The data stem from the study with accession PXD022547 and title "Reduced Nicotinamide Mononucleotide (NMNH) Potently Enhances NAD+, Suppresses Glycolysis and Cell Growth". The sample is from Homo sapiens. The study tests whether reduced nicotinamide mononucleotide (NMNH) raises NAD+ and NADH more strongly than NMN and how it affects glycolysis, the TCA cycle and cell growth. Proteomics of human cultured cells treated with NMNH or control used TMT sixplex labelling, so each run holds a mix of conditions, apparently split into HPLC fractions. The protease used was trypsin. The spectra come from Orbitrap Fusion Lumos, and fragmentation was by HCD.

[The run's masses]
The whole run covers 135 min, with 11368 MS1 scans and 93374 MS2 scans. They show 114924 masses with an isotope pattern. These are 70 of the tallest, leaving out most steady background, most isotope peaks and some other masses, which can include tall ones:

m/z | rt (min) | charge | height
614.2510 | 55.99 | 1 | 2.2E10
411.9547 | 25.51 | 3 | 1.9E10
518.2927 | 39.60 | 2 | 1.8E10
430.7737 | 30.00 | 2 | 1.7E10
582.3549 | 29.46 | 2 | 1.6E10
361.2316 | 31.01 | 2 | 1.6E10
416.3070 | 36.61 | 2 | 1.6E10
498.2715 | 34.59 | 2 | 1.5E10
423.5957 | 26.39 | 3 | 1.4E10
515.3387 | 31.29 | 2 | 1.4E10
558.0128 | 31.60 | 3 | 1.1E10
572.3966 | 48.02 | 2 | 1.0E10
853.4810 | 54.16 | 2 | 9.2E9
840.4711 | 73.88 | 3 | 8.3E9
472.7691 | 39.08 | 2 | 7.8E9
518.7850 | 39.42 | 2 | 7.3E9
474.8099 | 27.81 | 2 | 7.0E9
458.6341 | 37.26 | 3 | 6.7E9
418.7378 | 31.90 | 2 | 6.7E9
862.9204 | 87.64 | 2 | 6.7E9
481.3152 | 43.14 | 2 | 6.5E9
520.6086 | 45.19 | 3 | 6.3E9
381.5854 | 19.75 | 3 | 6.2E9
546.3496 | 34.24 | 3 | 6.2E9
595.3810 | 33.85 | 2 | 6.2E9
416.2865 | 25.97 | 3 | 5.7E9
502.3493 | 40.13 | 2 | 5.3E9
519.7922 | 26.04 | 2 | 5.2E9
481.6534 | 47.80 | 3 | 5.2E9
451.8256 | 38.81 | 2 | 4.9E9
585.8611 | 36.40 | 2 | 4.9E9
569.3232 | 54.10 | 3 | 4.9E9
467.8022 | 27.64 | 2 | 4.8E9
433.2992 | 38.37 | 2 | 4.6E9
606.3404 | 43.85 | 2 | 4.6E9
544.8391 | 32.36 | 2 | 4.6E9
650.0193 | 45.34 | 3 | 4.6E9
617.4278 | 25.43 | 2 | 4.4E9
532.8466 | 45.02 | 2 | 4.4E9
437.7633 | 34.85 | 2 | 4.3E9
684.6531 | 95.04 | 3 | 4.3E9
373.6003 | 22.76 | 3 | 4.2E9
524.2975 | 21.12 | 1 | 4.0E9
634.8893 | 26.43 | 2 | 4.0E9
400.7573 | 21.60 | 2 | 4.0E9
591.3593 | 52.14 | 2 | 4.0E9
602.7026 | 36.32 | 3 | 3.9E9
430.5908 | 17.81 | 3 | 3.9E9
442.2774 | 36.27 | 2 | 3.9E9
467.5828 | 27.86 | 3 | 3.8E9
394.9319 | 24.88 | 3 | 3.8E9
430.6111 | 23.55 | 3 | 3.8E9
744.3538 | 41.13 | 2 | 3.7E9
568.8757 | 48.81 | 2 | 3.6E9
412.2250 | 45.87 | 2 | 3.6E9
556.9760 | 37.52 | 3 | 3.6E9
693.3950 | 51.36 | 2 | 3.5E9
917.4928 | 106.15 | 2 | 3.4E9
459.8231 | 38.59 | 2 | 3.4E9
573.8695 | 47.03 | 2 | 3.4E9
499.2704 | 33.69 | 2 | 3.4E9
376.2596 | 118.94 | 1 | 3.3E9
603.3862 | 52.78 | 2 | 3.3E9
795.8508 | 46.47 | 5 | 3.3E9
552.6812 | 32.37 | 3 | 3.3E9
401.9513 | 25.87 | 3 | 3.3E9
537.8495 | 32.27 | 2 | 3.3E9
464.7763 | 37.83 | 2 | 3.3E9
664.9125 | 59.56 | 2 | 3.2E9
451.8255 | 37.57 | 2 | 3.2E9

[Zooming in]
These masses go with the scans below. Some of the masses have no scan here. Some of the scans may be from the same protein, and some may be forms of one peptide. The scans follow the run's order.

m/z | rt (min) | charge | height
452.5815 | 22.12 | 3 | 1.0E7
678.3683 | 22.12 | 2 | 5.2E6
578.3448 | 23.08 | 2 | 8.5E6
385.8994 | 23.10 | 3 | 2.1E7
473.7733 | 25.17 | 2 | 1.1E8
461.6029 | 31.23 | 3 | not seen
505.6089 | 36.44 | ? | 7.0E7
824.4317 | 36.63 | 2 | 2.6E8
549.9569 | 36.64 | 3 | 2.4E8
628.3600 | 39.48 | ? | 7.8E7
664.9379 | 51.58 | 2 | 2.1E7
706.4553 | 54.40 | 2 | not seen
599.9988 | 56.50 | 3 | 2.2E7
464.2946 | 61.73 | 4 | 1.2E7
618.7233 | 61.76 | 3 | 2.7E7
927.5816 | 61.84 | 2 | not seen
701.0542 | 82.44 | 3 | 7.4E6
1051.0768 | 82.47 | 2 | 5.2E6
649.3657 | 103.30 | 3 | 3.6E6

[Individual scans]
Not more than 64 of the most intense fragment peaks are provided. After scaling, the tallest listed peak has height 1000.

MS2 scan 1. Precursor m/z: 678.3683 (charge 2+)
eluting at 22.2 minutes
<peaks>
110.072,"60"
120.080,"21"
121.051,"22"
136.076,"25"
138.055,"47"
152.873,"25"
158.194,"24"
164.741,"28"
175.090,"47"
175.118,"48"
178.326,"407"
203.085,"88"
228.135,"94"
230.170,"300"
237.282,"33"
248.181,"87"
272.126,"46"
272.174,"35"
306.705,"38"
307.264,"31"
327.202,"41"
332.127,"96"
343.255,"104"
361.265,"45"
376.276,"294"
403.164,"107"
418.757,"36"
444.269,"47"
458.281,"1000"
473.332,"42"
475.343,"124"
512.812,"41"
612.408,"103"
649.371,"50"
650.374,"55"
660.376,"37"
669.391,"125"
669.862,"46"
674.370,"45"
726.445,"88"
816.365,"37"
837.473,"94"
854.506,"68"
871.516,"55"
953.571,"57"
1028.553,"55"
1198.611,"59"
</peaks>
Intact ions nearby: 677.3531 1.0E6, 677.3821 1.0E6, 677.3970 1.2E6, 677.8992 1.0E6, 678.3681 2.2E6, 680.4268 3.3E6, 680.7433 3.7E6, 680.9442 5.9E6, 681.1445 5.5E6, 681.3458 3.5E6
Suggested sequence: MAEAVQNHVK(tmt) (secure)
Protein: Thioredoxin reductase 2, mitochondrial (TXNRD2, Q9NNW7)
Annotated peaks:
* 110.072 = H immonium
* 175.090 = a2
* 203.085 = b2
* 230.170 = tag ion
* 272.126 = int. AEA
* 332.127 = b3
* 376.276 = y1
* 403.164 = b4
* 475.343 = y2
* 512.812 = y7++
* 612.408 = y3
* 669.862 = prec-NH3++
* 726.445 = y4
* 837.473 = y5-NH3
* 854.506 = y5
* 953.571 = y6

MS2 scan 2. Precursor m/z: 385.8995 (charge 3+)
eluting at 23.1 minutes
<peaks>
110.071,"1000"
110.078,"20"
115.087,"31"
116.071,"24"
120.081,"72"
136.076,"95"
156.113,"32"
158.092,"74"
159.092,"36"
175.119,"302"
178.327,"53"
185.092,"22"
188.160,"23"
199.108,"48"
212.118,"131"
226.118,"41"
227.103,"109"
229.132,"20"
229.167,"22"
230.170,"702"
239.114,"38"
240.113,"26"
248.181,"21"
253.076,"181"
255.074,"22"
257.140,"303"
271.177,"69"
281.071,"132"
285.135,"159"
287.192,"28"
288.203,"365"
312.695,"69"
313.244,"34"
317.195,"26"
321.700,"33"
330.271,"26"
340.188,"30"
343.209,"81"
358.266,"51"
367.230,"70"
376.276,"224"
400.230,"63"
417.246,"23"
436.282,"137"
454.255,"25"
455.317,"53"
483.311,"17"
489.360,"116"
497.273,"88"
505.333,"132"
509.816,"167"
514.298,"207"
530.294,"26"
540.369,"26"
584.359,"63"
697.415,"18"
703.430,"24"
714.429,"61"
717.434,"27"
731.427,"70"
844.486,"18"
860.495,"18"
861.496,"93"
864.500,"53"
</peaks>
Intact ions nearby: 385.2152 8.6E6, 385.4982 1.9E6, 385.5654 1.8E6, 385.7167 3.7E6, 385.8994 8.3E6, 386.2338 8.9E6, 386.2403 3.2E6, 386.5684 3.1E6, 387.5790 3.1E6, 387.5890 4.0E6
Suggested sequence: HFK(tmt)PEIR (secure)
Protein: Periodic tryptophan protein 2 homolog (PWP2, Q15269)
Annotated peaks:
* 110.071 = H immonium
* 120.081 = F immonium
* 158.092 = y1-NH3
* 175.119 = y1
* 199.108 = int. PE-CO
* 227.103 = int. PE
* 230.170 = tag ion
* 257.140 = a2
* 271.177 = y2-NH3
* 285.135 = b2
* 288.203 = y2
* 312.695 = b3-H2O++
* 321.700 = b3++
* 340.188 = int. PEI
* 417.246 = y3
* 436.282 = y5++
* 455.317 = int. K(tmt)P
* 497.273 = y4-NH3
* 505.333 = int. FK(tmt)
* 509.816 = y6++
* 514.298 = y4
* 584.359 = int. K(tmt)PE
* 731.427 = int. FK(tmt)PE

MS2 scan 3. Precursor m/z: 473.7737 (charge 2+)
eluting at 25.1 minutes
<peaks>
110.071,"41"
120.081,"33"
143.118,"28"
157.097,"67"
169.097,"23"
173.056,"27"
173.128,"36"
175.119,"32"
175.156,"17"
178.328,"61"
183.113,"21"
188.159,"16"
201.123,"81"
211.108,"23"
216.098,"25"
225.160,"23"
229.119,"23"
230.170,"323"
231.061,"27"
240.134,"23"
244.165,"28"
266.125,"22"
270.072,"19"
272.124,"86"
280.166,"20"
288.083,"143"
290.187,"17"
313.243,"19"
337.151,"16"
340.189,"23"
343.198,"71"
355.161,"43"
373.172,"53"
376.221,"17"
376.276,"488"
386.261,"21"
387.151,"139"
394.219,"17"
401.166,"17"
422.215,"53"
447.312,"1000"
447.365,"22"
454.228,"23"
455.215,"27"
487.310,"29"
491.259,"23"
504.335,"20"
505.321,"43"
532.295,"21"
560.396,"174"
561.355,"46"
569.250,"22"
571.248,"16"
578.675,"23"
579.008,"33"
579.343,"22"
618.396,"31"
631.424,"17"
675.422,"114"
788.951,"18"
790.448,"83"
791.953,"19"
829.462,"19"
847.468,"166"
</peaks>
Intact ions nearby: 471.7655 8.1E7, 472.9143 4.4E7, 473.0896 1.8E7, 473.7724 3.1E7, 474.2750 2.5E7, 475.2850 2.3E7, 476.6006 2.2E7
Suggested sequence: VGDDIAK(tmt) (secure)
Protein: Large ribosomal subunit protein uL11 (RPL12, P30050)
Annotated peaks:
* 157.097 = b2
* 173.056 = int. GD
* 201.123 = int. DI-CO
* 229.119 = int. DI
* 230.170 = tag ion
* 231.061 = int. DD
* 272.124 = b3
* 288.083 = int. GDD
* 376.276 = y1
* 387.151 = b4
* 401.166 = int. GDDI
* 447.312 = y2
* 560.396 = y3
* 675.422 = y4
* 790.448 = y5
* 829.462 = y6-H2O
* 847.468 = y6

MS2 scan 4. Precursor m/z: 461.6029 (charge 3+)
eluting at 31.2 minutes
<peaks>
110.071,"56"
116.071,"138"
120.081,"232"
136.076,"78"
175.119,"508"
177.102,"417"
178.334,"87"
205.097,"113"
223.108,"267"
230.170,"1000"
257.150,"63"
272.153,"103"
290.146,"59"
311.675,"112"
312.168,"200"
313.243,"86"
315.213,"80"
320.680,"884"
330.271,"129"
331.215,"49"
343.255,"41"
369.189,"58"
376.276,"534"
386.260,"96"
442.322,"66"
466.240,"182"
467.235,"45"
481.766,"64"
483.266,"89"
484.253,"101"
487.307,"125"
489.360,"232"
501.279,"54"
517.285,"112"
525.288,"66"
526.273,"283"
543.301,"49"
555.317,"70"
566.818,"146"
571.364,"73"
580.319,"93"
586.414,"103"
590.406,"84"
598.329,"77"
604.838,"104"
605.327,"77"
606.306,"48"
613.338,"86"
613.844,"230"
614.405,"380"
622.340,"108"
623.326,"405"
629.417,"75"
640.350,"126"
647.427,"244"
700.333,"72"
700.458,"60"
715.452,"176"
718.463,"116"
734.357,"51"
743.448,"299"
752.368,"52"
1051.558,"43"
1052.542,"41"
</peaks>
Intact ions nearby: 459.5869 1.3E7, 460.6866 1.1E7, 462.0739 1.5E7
Suggested sequence: (tmt)-ALK(lac)EPPRDR (favoured)
Protein: Large ribosomal subunit protein uL11 (RPL12, P30050), if the peptide is right
Annotated peaks:
* 175.119 = y1
* 230.170 = tag ion
* 272.153 = y4++
* 290.146 = y2
* 311.675 = y5-H2O++
* 312.168 = y5-NH3++
* 320.680 = y5++
* 369.189 = int. PRD
* 466.240 = int. PPRD
* 525.288 = y4-H2O
* 526.273 = y4-NH3
* 543.301 = y4
* 586.414 = a3
* 604.838 = b8++
* 614.405 = b3
* 622.340 = y5-H2O
* 623.326 = y5-NH3
* 640.350 = y5
* 715.452 = a4
* 743.448 = b4
* 752.368 = y6-NH3

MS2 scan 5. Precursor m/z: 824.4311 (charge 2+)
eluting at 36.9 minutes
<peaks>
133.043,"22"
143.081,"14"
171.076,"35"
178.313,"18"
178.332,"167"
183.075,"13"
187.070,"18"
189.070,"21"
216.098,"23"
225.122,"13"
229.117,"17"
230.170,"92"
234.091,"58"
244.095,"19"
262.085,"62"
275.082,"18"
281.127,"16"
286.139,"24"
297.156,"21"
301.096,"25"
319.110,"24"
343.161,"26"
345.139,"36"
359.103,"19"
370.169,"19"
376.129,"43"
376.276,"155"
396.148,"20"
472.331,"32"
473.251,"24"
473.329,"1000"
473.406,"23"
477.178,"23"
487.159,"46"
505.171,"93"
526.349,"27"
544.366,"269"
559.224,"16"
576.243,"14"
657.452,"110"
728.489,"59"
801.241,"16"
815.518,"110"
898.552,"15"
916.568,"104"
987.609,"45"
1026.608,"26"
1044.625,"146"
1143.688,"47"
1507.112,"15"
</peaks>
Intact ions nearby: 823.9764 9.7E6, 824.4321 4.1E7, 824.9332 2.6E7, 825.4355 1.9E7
Suggested sequence: C(cam)TGGEVGATSALAPK(tmt) (secure)
Protein: Large ribosomal subunit protein uL11 (RPL12, P30050)
Annotated peaks:
* 133.043 = a1
* 187.070 = int. GE
* 216.098 = int. TGG
* 229.117 = int. EV
* 230.170 = tag ion
* 234.091 = a2
* 244.095 = int. GGE
* 262.085 = b2
* 286.139 = int. GEV
* 301.096 = b3-H2O
* 319.110 = b3
* 343.161 = int. GGEV
* 345.139 = int. TGGE
* 376.129 = b4
* 376.276 = y1
* 473.329 = y2
* 477.178 = a5
* 487.159 = b5-H2O
* 505.171 = b5
* 544.366 = y3
* 657.452 = y4
* 728.489 = y5
* 815.518 = y6
* 898.552 = y7-H2O
* 916.568 = y7
* 987.609 = y8
* 1026.608 = y9-H2O
* 1044.625 = y9
* 1143.688 = y10

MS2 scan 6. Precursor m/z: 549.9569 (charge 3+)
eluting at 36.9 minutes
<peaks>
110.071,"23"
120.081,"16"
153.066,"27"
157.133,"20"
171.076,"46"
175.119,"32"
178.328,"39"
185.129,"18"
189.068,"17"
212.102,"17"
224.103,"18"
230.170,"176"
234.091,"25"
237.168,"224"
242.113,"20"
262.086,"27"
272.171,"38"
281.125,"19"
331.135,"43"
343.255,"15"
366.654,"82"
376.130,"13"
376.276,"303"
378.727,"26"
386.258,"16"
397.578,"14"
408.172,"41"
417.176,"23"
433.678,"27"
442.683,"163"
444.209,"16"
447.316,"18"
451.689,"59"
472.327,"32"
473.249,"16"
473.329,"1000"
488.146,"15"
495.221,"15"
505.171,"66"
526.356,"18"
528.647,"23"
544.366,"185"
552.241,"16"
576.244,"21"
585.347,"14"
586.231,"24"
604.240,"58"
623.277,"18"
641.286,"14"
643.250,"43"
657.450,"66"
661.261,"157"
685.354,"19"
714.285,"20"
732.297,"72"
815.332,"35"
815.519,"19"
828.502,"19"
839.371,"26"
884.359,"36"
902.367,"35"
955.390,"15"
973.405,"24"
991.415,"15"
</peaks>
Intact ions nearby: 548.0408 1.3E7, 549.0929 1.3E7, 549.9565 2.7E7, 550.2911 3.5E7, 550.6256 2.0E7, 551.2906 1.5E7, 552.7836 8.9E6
The same neutral mass as scan 5, at another charge and at about the same time. The peaks in common include that scan's b2, b4, b5, y1, y2, y3, y4 and y6.
Suggested sequence: C(cam)TGGEVGATSALAPK(tmt) (secure)
Protein: Large ribosomal subunit protein uL11 (RPL12, P30050)
Annotated peaks:
* 157.133 = int. AL-CO
* 185.129 = int. AL
* 230.170 = tag ion
* 234.091 = a2
* 237.168 = y2++
* 262.086 = b2
* 376.130 = b4
* 376.276 = y1
* 473.329 = y2
* 505.171 = b5
* 526.356 = y3-H2O
* 544.366 = y3
* 576.244 = a6
* 586.231 = b6-H2O
* 604.240 = b6
* 643.250 = b7-H2O
* 657.450 = y4
* 661.261 = b7
* 714.285 = b8-H2O
* 732.297 = b8
* 815.332 = b9-H2O
* 815.519 = y6
* 902.367 = b10-H2O
* 973.405 = b11-H2O
* 991.415 = b11

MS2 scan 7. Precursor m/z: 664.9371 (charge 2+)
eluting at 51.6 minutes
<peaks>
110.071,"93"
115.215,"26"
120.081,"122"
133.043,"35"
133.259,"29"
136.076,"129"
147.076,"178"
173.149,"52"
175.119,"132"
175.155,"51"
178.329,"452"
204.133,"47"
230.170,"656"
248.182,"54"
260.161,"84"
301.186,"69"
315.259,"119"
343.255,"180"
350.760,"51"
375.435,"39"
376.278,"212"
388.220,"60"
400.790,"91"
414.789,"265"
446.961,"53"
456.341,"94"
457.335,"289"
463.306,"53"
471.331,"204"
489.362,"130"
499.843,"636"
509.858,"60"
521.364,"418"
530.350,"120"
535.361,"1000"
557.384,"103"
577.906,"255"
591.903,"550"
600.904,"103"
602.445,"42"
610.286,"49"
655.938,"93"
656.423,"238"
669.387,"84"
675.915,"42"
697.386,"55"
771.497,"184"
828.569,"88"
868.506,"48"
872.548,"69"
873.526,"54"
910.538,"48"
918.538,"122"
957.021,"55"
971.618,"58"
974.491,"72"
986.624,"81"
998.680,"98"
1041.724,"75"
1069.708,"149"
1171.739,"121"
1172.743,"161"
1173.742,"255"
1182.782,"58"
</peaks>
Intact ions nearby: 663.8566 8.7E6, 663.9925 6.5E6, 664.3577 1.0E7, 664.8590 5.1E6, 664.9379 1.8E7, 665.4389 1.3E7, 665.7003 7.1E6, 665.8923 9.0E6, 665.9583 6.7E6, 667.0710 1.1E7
Suggested sequence: (tmt)-LK(tmt)QIGALQ (probable)
Protein: Glutaredoxin-1 (GLRX, P35754)
Annotated peaks:
* 147.076 = y1
* 230.170 = tag ion
* 260.161 = y2
* 315.259 = a1
* 343.255 = b1
* 388.220 = y4
* 471.331 = b4++
* 499.843 = b5++
* 535.361 = b6++
* 591.903 = b7++
* 655.938 = prec-H2O++
* 656.423 = prec-NH3++
* 828.569 = b3
* 986.624 = y7
* 998.680 = b5
* 1041.724 = a6
* 1069.708 = b6

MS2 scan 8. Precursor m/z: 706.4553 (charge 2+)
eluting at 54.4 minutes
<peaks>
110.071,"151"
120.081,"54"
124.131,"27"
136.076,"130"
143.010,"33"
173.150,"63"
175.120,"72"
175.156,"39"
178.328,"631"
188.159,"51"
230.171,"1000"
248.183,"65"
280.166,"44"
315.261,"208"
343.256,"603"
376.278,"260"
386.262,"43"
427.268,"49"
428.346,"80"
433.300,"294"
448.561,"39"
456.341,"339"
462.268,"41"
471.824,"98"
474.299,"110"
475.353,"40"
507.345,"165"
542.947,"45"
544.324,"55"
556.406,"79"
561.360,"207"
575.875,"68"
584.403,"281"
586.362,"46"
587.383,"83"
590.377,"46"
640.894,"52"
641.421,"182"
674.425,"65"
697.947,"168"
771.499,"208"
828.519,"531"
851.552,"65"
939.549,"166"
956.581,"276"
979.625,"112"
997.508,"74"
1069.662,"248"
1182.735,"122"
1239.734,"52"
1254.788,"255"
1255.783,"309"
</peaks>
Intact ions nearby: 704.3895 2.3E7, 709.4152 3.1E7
Suggested sequence: (tmt)-LIQGPLQGK(tmt) (secure)
Protein: Probable E3 ubiquitin-protein ligase HERC1 (HERC1, Q15751)
Annotated peaks:
* 230.171 = tag ion
* 315.261 = a1
* 343.256 = b1
* 376.278 = y1
* 428.346 = a2
* 433.300 = y2
* 456.341 = b2
* 556.406 = a3
* 561.360 = y3
* 584.403 = b3
* 641.421 = b4
* 697.947 = prec-NH3++
* 771.499 = y5
* 828.519 = y6
* 851.552 = b6
* 939.549 = y7-NH3
* 956.581 = y7
* 979.625 = b7
* 1069.662 = y8

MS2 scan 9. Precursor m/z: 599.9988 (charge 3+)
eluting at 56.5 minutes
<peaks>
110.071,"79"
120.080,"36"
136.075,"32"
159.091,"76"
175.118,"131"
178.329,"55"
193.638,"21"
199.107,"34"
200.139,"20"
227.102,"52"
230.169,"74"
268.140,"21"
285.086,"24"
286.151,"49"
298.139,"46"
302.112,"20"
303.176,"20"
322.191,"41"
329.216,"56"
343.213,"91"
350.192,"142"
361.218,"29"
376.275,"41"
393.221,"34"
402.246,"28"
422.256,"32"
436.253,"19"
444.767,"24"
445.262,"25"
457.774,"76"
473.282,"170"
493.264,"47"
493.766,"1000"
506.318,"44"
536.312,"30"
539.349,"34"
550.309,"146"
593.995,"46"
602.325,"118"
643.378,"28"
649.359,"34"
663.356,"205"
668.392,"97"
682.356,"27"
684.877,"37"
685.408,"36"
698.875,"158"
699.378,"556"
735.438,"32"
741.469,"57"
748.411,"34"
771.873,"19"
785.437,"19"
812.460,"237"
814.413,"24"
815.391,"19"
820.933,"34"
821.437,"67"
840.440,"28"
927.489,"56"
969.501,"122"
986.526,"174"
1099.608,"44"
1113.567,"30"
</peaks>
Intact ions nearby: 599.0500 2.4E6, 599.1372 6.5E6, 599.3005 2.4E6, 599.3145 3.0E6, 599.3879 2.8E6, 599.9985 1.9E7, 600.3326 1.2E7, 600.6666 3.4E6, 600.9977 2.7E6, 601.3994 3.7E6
Suggested sequence: (tmt)-RLGEWDLPEAVQR (secure)
Protein: Threonine--tRNA ligase, mitochondrial (TARS2, Q9BW92)
Annotated peaks:
* 159.091 = W immonium
* 175.118 = y1
* 193.638 = b1++
* 199.107 = int. PE-CO
* 227.102 = int. PE
* 230.169 = tag ion
* 286.151 = y2-NH3
* 298.139 = int. PEA
* 302.112 = int. WD
* 303.176 = y2
* 343.213 = b4++
* 350.192 = y6++
* 402.246 = y3
* 436.253 = b5++
* 473.282 = y4
* 493.766 = b6++
* 539.349 = b3-NH3
* 550.309 = b7++
* 593.995 = prec-H2O+++
* 602.325 = y5
* 663.356 = b9++
* 668.392 = b4-NH3
* 682.356 = y6-NH3
* 698.875 = b10++
* 699.378 = y6
* 748.411 = b11++
* 812.460 = y7
* 927.489 = y8
* 969.501 = b6-NH3
* 986.526 = b6
* 1099.608 = b7
* 1113.567 = y9

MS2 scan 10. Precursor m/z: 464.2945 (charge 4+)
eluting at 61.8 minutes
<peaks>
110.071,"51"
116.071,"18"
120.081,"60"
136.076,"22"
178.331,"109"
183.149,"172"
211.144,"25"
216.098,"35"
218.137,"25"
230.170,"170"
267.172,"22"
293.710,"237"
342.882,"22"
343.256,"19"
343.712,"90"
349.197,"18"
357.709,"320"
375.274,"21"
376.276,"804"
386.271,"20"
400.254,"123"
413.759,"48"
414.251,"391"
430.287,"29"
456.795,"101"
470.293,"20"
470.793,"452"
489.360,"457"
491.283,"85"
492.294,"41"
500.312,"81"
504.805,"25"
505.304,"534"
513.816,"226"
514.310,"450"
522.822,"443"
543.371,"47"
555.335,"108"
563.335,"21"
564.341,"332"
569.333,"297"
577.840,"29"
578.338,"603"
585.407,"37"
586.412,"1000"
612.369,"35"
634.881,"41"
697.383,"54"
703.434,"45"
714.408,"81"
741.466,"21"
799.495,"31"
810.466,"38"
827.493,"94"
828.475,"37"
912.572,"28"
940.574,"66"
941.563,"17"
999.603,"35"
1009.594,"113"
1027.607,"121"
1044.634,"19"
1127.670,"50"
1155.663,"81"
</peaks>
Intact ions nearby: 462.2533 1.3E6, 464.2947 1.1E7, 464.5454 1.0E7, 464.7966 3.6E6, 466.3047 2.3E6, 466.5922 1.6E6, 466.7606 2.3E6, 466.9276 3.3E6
Suggested sequence: (tmt)-RAQEILSQLPIK(tmt) (secure)
Protein: Glutaredoxin-1 (GLRX, P35754)
Annotated peaks:
* 183.149 = int. LP-CO
* 211.144 = int. LP
* 216.098 = int. SQ
* 230.170 = tag ion
* 293.710 = y3++
* 349.197 = b4-NH3++
* 357.709 = b4++
* 376.276 = y1
* 386.271 = b1
* 414.251 = b5++
* 470.793 = b6++
* 489.360 = y2
* 505.304 = b7-H2O++
* 514.310 = b7++
* 569.333 = b8-H2O++
* 578.338 = b8++
* 586.412 = y3
* 634.881 = b9++
* 697.383 = b4-NH3
* 714.408 = b4
* 799.495 = a5
* 810.466 = b5-NH3
* 827.493 = b5
* 940.574 = b6
* 1009.594 = b7-H2O
* 1027.607 = b7
* 1127.670 = a8
* 1155.663 = b8

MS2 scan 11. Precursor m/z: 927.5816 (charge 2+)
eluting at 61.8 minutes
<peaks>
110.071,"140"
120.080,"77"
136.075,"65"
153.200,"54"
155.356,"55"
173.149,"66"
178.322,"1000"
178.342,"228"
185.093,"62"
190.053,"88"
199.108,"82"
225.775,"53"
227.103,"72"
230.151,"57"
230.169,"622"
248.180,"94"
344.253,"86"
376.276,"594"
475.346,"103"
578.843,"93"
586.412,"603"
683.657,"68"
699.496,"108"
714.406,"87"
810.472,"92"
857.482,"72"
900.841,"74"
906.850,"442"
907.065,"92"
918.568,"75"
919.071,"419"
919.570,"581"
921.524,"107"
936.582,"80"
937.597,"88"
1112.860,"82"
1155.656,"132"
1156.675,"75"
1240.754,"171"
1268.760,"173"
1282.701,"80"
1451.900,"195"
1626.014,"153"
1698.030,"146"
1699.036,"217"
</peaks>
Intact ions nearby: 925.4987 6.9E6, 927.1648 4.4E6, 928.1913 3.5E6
The same neutral mass as scan 10, in a different charge state and at about the same time. Shared peaks include that scan's b4, b8, y1 and y3.
Suggested sequence: (tmt)-RAQEILSQLPIK(tmt) (probable)
Protein: Glutaredoxin-1 (GLRX, P35754)
Annotated peaks:
* 230.169 = tag ion
* 376.276 = y1
* 586.412 = y3
* 699.496 = y4
* 714.406 = b4
* 810.472 = b5-NH3
* 918.568 = prec-H2O++
* 919.071 = prec-NH3++
* 919.570 = prec-NH3++ M+1
* 1155.656 = b8
* 1240.754 = a9
* 1268.760 = b9

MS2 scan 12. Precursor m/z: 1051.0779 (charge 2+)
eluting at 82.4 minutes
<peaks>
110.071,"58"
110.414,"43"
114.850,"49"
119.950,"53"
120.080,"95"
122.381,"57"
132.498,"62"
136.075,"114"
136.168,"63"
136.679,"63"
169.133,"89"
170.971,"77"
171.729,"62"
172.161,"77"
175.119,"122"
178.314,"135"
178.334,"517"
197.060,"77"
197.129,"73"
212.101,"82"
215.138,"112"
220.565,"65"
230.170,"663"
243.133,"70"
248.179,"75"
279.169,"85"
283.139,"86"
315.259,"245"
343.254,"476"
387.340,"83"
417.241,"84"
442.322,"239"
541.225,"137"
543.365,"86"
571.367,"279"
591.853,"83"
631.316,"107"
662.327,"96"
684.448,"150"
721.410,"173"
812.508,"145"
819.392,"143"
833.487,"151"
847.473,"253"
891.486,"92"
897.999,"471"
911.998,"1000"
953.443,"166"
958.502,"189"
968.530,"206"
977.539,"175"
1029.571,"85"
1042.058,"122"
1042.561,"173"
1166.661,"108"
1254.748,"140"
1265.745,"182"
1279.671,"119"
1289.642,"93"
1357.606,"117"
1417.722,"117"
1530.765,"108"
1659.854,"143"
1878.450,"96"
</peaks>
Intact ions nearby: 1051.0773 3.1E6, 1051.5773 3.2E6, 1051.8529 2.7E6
Suggested sequence: (tmt)-LVELQNTRVPNAEEIF (secure)
Protein: Threonine--tRNA ligase, mitochondrial (TARS2, Q9BW92)
Annotated peaks:
* 120.080 = F immonium
* 169.133 = int. VP-CO
* 197.129 = int. VP
* 212.101 = int. PN
* 215.138 = int. EL-CO
* 230.170 = tag ion
* 243.133 = int. EL
* 279.169 = y2
* 283.139 = int. PNA
* 315.259 = a1
* 343.254 = b1
* 442.322 = b2
* 541.225 = int. PNAEE
* 543.365 = a3
* 571.367 = b3
* 684.448 = b4
* 812.508 = b5
* 819.392 = y7
* 847.473 = b13++
* 911.998 = b14++
* 968.530 = b15++
* 1042.058 = prec-H2O++
* 1042.561 = prec-NH3++
* 1166.661 = b8-NH3
* 1265.745 = b9-NH3
* 1289.642 = y11
* 1417.722 = y12
* 1530.765 = y13
* 1659.854 = y14

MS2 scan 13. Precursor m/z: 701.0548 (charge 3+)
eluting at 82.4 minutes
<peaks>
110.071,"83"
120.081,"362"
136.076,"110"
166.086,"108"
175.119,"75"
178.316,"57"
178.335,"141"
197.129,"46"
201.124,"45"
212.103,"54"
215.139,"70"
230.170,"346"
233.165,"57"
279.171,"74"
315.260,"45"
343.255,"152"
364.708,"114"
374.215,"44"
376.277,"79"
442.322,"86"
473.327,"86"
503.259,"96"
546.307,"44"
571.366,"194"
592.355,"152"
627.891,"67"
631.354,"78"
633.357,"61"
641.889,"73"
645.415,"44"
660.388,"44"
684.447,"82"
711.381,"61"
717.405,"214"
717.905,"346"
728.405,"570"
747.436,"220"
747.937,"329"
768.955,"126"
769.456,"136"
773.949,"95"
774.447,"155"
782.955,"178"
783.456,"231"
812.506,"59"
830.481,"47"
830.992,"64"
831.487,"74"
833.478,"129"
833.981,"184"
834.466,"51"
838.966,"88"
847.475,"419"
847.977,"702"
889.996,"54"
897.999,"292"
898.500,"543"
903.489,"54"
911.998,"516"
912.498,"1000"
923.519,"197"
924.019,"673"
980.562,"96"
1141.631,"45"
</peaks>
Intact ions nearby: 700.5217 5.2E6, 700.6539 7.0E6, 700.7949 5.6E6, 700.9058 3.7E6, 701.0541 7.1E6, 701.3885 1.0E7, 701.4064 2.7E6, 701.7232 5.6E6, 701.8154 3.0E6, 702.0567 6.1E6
Same neutral mass as scan 12, in a different charge state and at about the same time. The peaks in common include that scan's b1, b2, b3, b4, b5, b13++, b14++ and y2.
Suggested sequence: (tmt)-LVELQNTRVPNAEEIF (secure)
Protein: Threonine--tRNA ligase, mitochondrial (TARS2, Q9BW92)
Annotated peaks:
* 120.081 = F immonium
* 166.086 = y1
* 230.170 = tag ion
* 279.171 = y2
* 315.260 = a1
* 343.255 = b1
* 442.322 = b2
* 571.366 = b3
* 592.355 = b8++
* 641.889 = b9++
* 684.447 = b4
* 747.436 = b11++
* 747.937 = b11++ M+1
* 773.949 = b12-H2O++
* 774.447 = b12-NH3++
* 782.955 = b12++
* 783.456 = b12++ M+1
* 812.506 = b5
* 838.966 = b13-NH3++
* 847.475 = b13++
* 847.977 = b13++ M+1
* 903.489 = b14-NH3++
* 911.998 = b14++
* 912.498 = b14++ M+1

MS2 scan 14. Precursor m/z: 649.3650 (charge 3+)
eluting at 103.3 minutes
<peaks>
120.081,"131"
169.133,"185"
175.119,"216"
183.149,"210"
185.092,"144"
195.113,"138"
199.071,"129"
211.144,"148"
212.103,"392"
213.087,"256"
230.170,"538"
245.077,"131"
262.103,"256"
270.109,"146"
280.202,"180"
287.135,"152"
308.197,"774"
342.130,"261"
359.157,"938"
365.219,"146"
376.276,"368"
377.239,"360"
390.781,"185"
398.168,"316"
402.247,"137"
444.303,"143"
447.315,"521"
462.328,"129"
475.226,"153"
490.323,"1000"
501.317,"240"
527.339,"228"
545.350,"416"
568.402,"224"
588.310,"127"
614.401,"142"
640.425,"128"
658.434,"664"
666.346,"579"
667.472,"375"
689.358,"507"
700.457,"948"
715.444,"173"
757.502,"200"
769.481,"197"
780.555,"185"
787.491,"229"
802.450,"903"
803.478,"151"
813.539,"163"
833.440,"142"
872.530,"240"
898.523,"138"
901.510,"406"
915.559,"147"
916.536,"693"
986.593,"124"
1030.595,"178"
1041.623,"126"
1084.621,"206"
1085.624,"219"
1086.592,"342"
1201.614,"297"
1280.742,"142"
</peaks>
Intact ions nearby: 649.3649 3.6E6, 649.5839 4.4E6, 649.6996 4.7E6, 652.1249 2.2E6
Suggested sequence: (tmt)-FIPLSEPAPVPPIPNE (secure)
Protein: COP9 signalosome complex subunit 8 (COPS8, Q99627)
Annotated peaks:
* 120.081 = F immonium
* 230.170 = tag ion
* 245.077 = y2-NH3
* 262.103 = y2
* 308.197 = int. PPI
* 342.130 = y3-NH3
* 359.157 = y3
* 365.219 = int. PAPV
* 377.239 = b1
* 462.328 = a2
* 490.323 = b2
* 666.346 = y6
* 700.457 = b4
* 769.481 = b5-H2O
* 787.491 = b5
* 898.523 = b6-H2O
* 916.536 = b6
* 1084.621 = b8
* 1085.624 = b8 M+1
* 1280.742 = b10

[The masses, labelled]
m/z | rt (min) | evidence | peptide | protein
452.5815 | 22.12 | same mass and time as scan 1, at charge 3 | MAEAVQNHVK(tmt) | TXNRD2
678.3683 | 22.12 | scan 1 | MAEAVQNHVK(tmt) | TXNRD2
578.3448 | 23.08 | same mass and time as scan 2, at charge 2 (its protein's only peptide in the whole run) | HFK(tmt)PEIR | PWP2 (rests on one peptide)
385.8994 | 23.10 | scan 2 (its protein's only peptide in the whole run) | HFK(tmt)PEIR | PWP2 (rests on one peptide)
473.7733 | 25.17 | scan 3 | VGDDIAK(tmt) | RPL12
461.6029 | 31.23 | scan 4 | (tmt)-ALK(lac)EPPRDR (uncertain) | RPL12, if the peptide is right
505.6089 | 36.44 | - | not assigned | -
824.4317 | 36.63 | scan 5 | C(cam)TGGEVGATSALAPK(tmt) | RPL12
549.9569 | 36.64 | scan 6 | C(cam)TGGEVGATSALAPK(tmt) | RPL12
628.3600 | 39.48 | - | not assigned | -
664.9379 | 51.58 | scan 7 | (tmt)-LK(tmt)QIGALQ | GLRX
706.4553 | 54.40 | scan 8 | (tmt)-LIQGPLQGK(tmt) | HERC1
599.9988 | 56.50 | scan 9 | (tmt)-RLGEWDLPEAVQR | TARS2
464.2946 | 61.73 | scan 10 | (tmt)-RAQEILSQLPIK(tmt) | GLRX
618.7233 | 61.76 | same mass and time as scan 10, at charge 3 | (tmt)-RAQEILSQLPIK(tmt) | GLRX
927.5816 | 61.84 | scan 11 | (tmt)-RAQEILSQLPIK(tmt) | GLRX
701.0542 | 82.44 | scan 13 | (tmt)-LVELQNTRVPNAEEIF | TARS2
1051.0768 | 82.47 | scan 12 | (tmt)-LVELQNTRVPNAEEIF | TARS2
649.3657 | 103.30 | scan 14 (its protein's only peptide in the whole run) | (tmt)-FIPLSEPAPVPPIPNE | COPS8 (rests on one peptide)

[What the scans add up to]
- Scans 3, 5 and 6: 2 peptides of Large ribosomal subunit protein uL11 (RPL12, P30050). These scans cover residues 17-31 and 42-48 of its 165 residues. Scan 4 may belong here too.
- Scans 7, 10 and 11: 2 peptides of Glutaredoxin-1 (GLRX, P35754). These scans cover residues 28-39 and 99-106 of its 106 residues.
- Scans 9, 12 and 13: 2 peptides of Threonine--tRNA ligase, mitochondrial (TARS2, Q9BW92). These scans cover residues 690-718 of its 718 residues.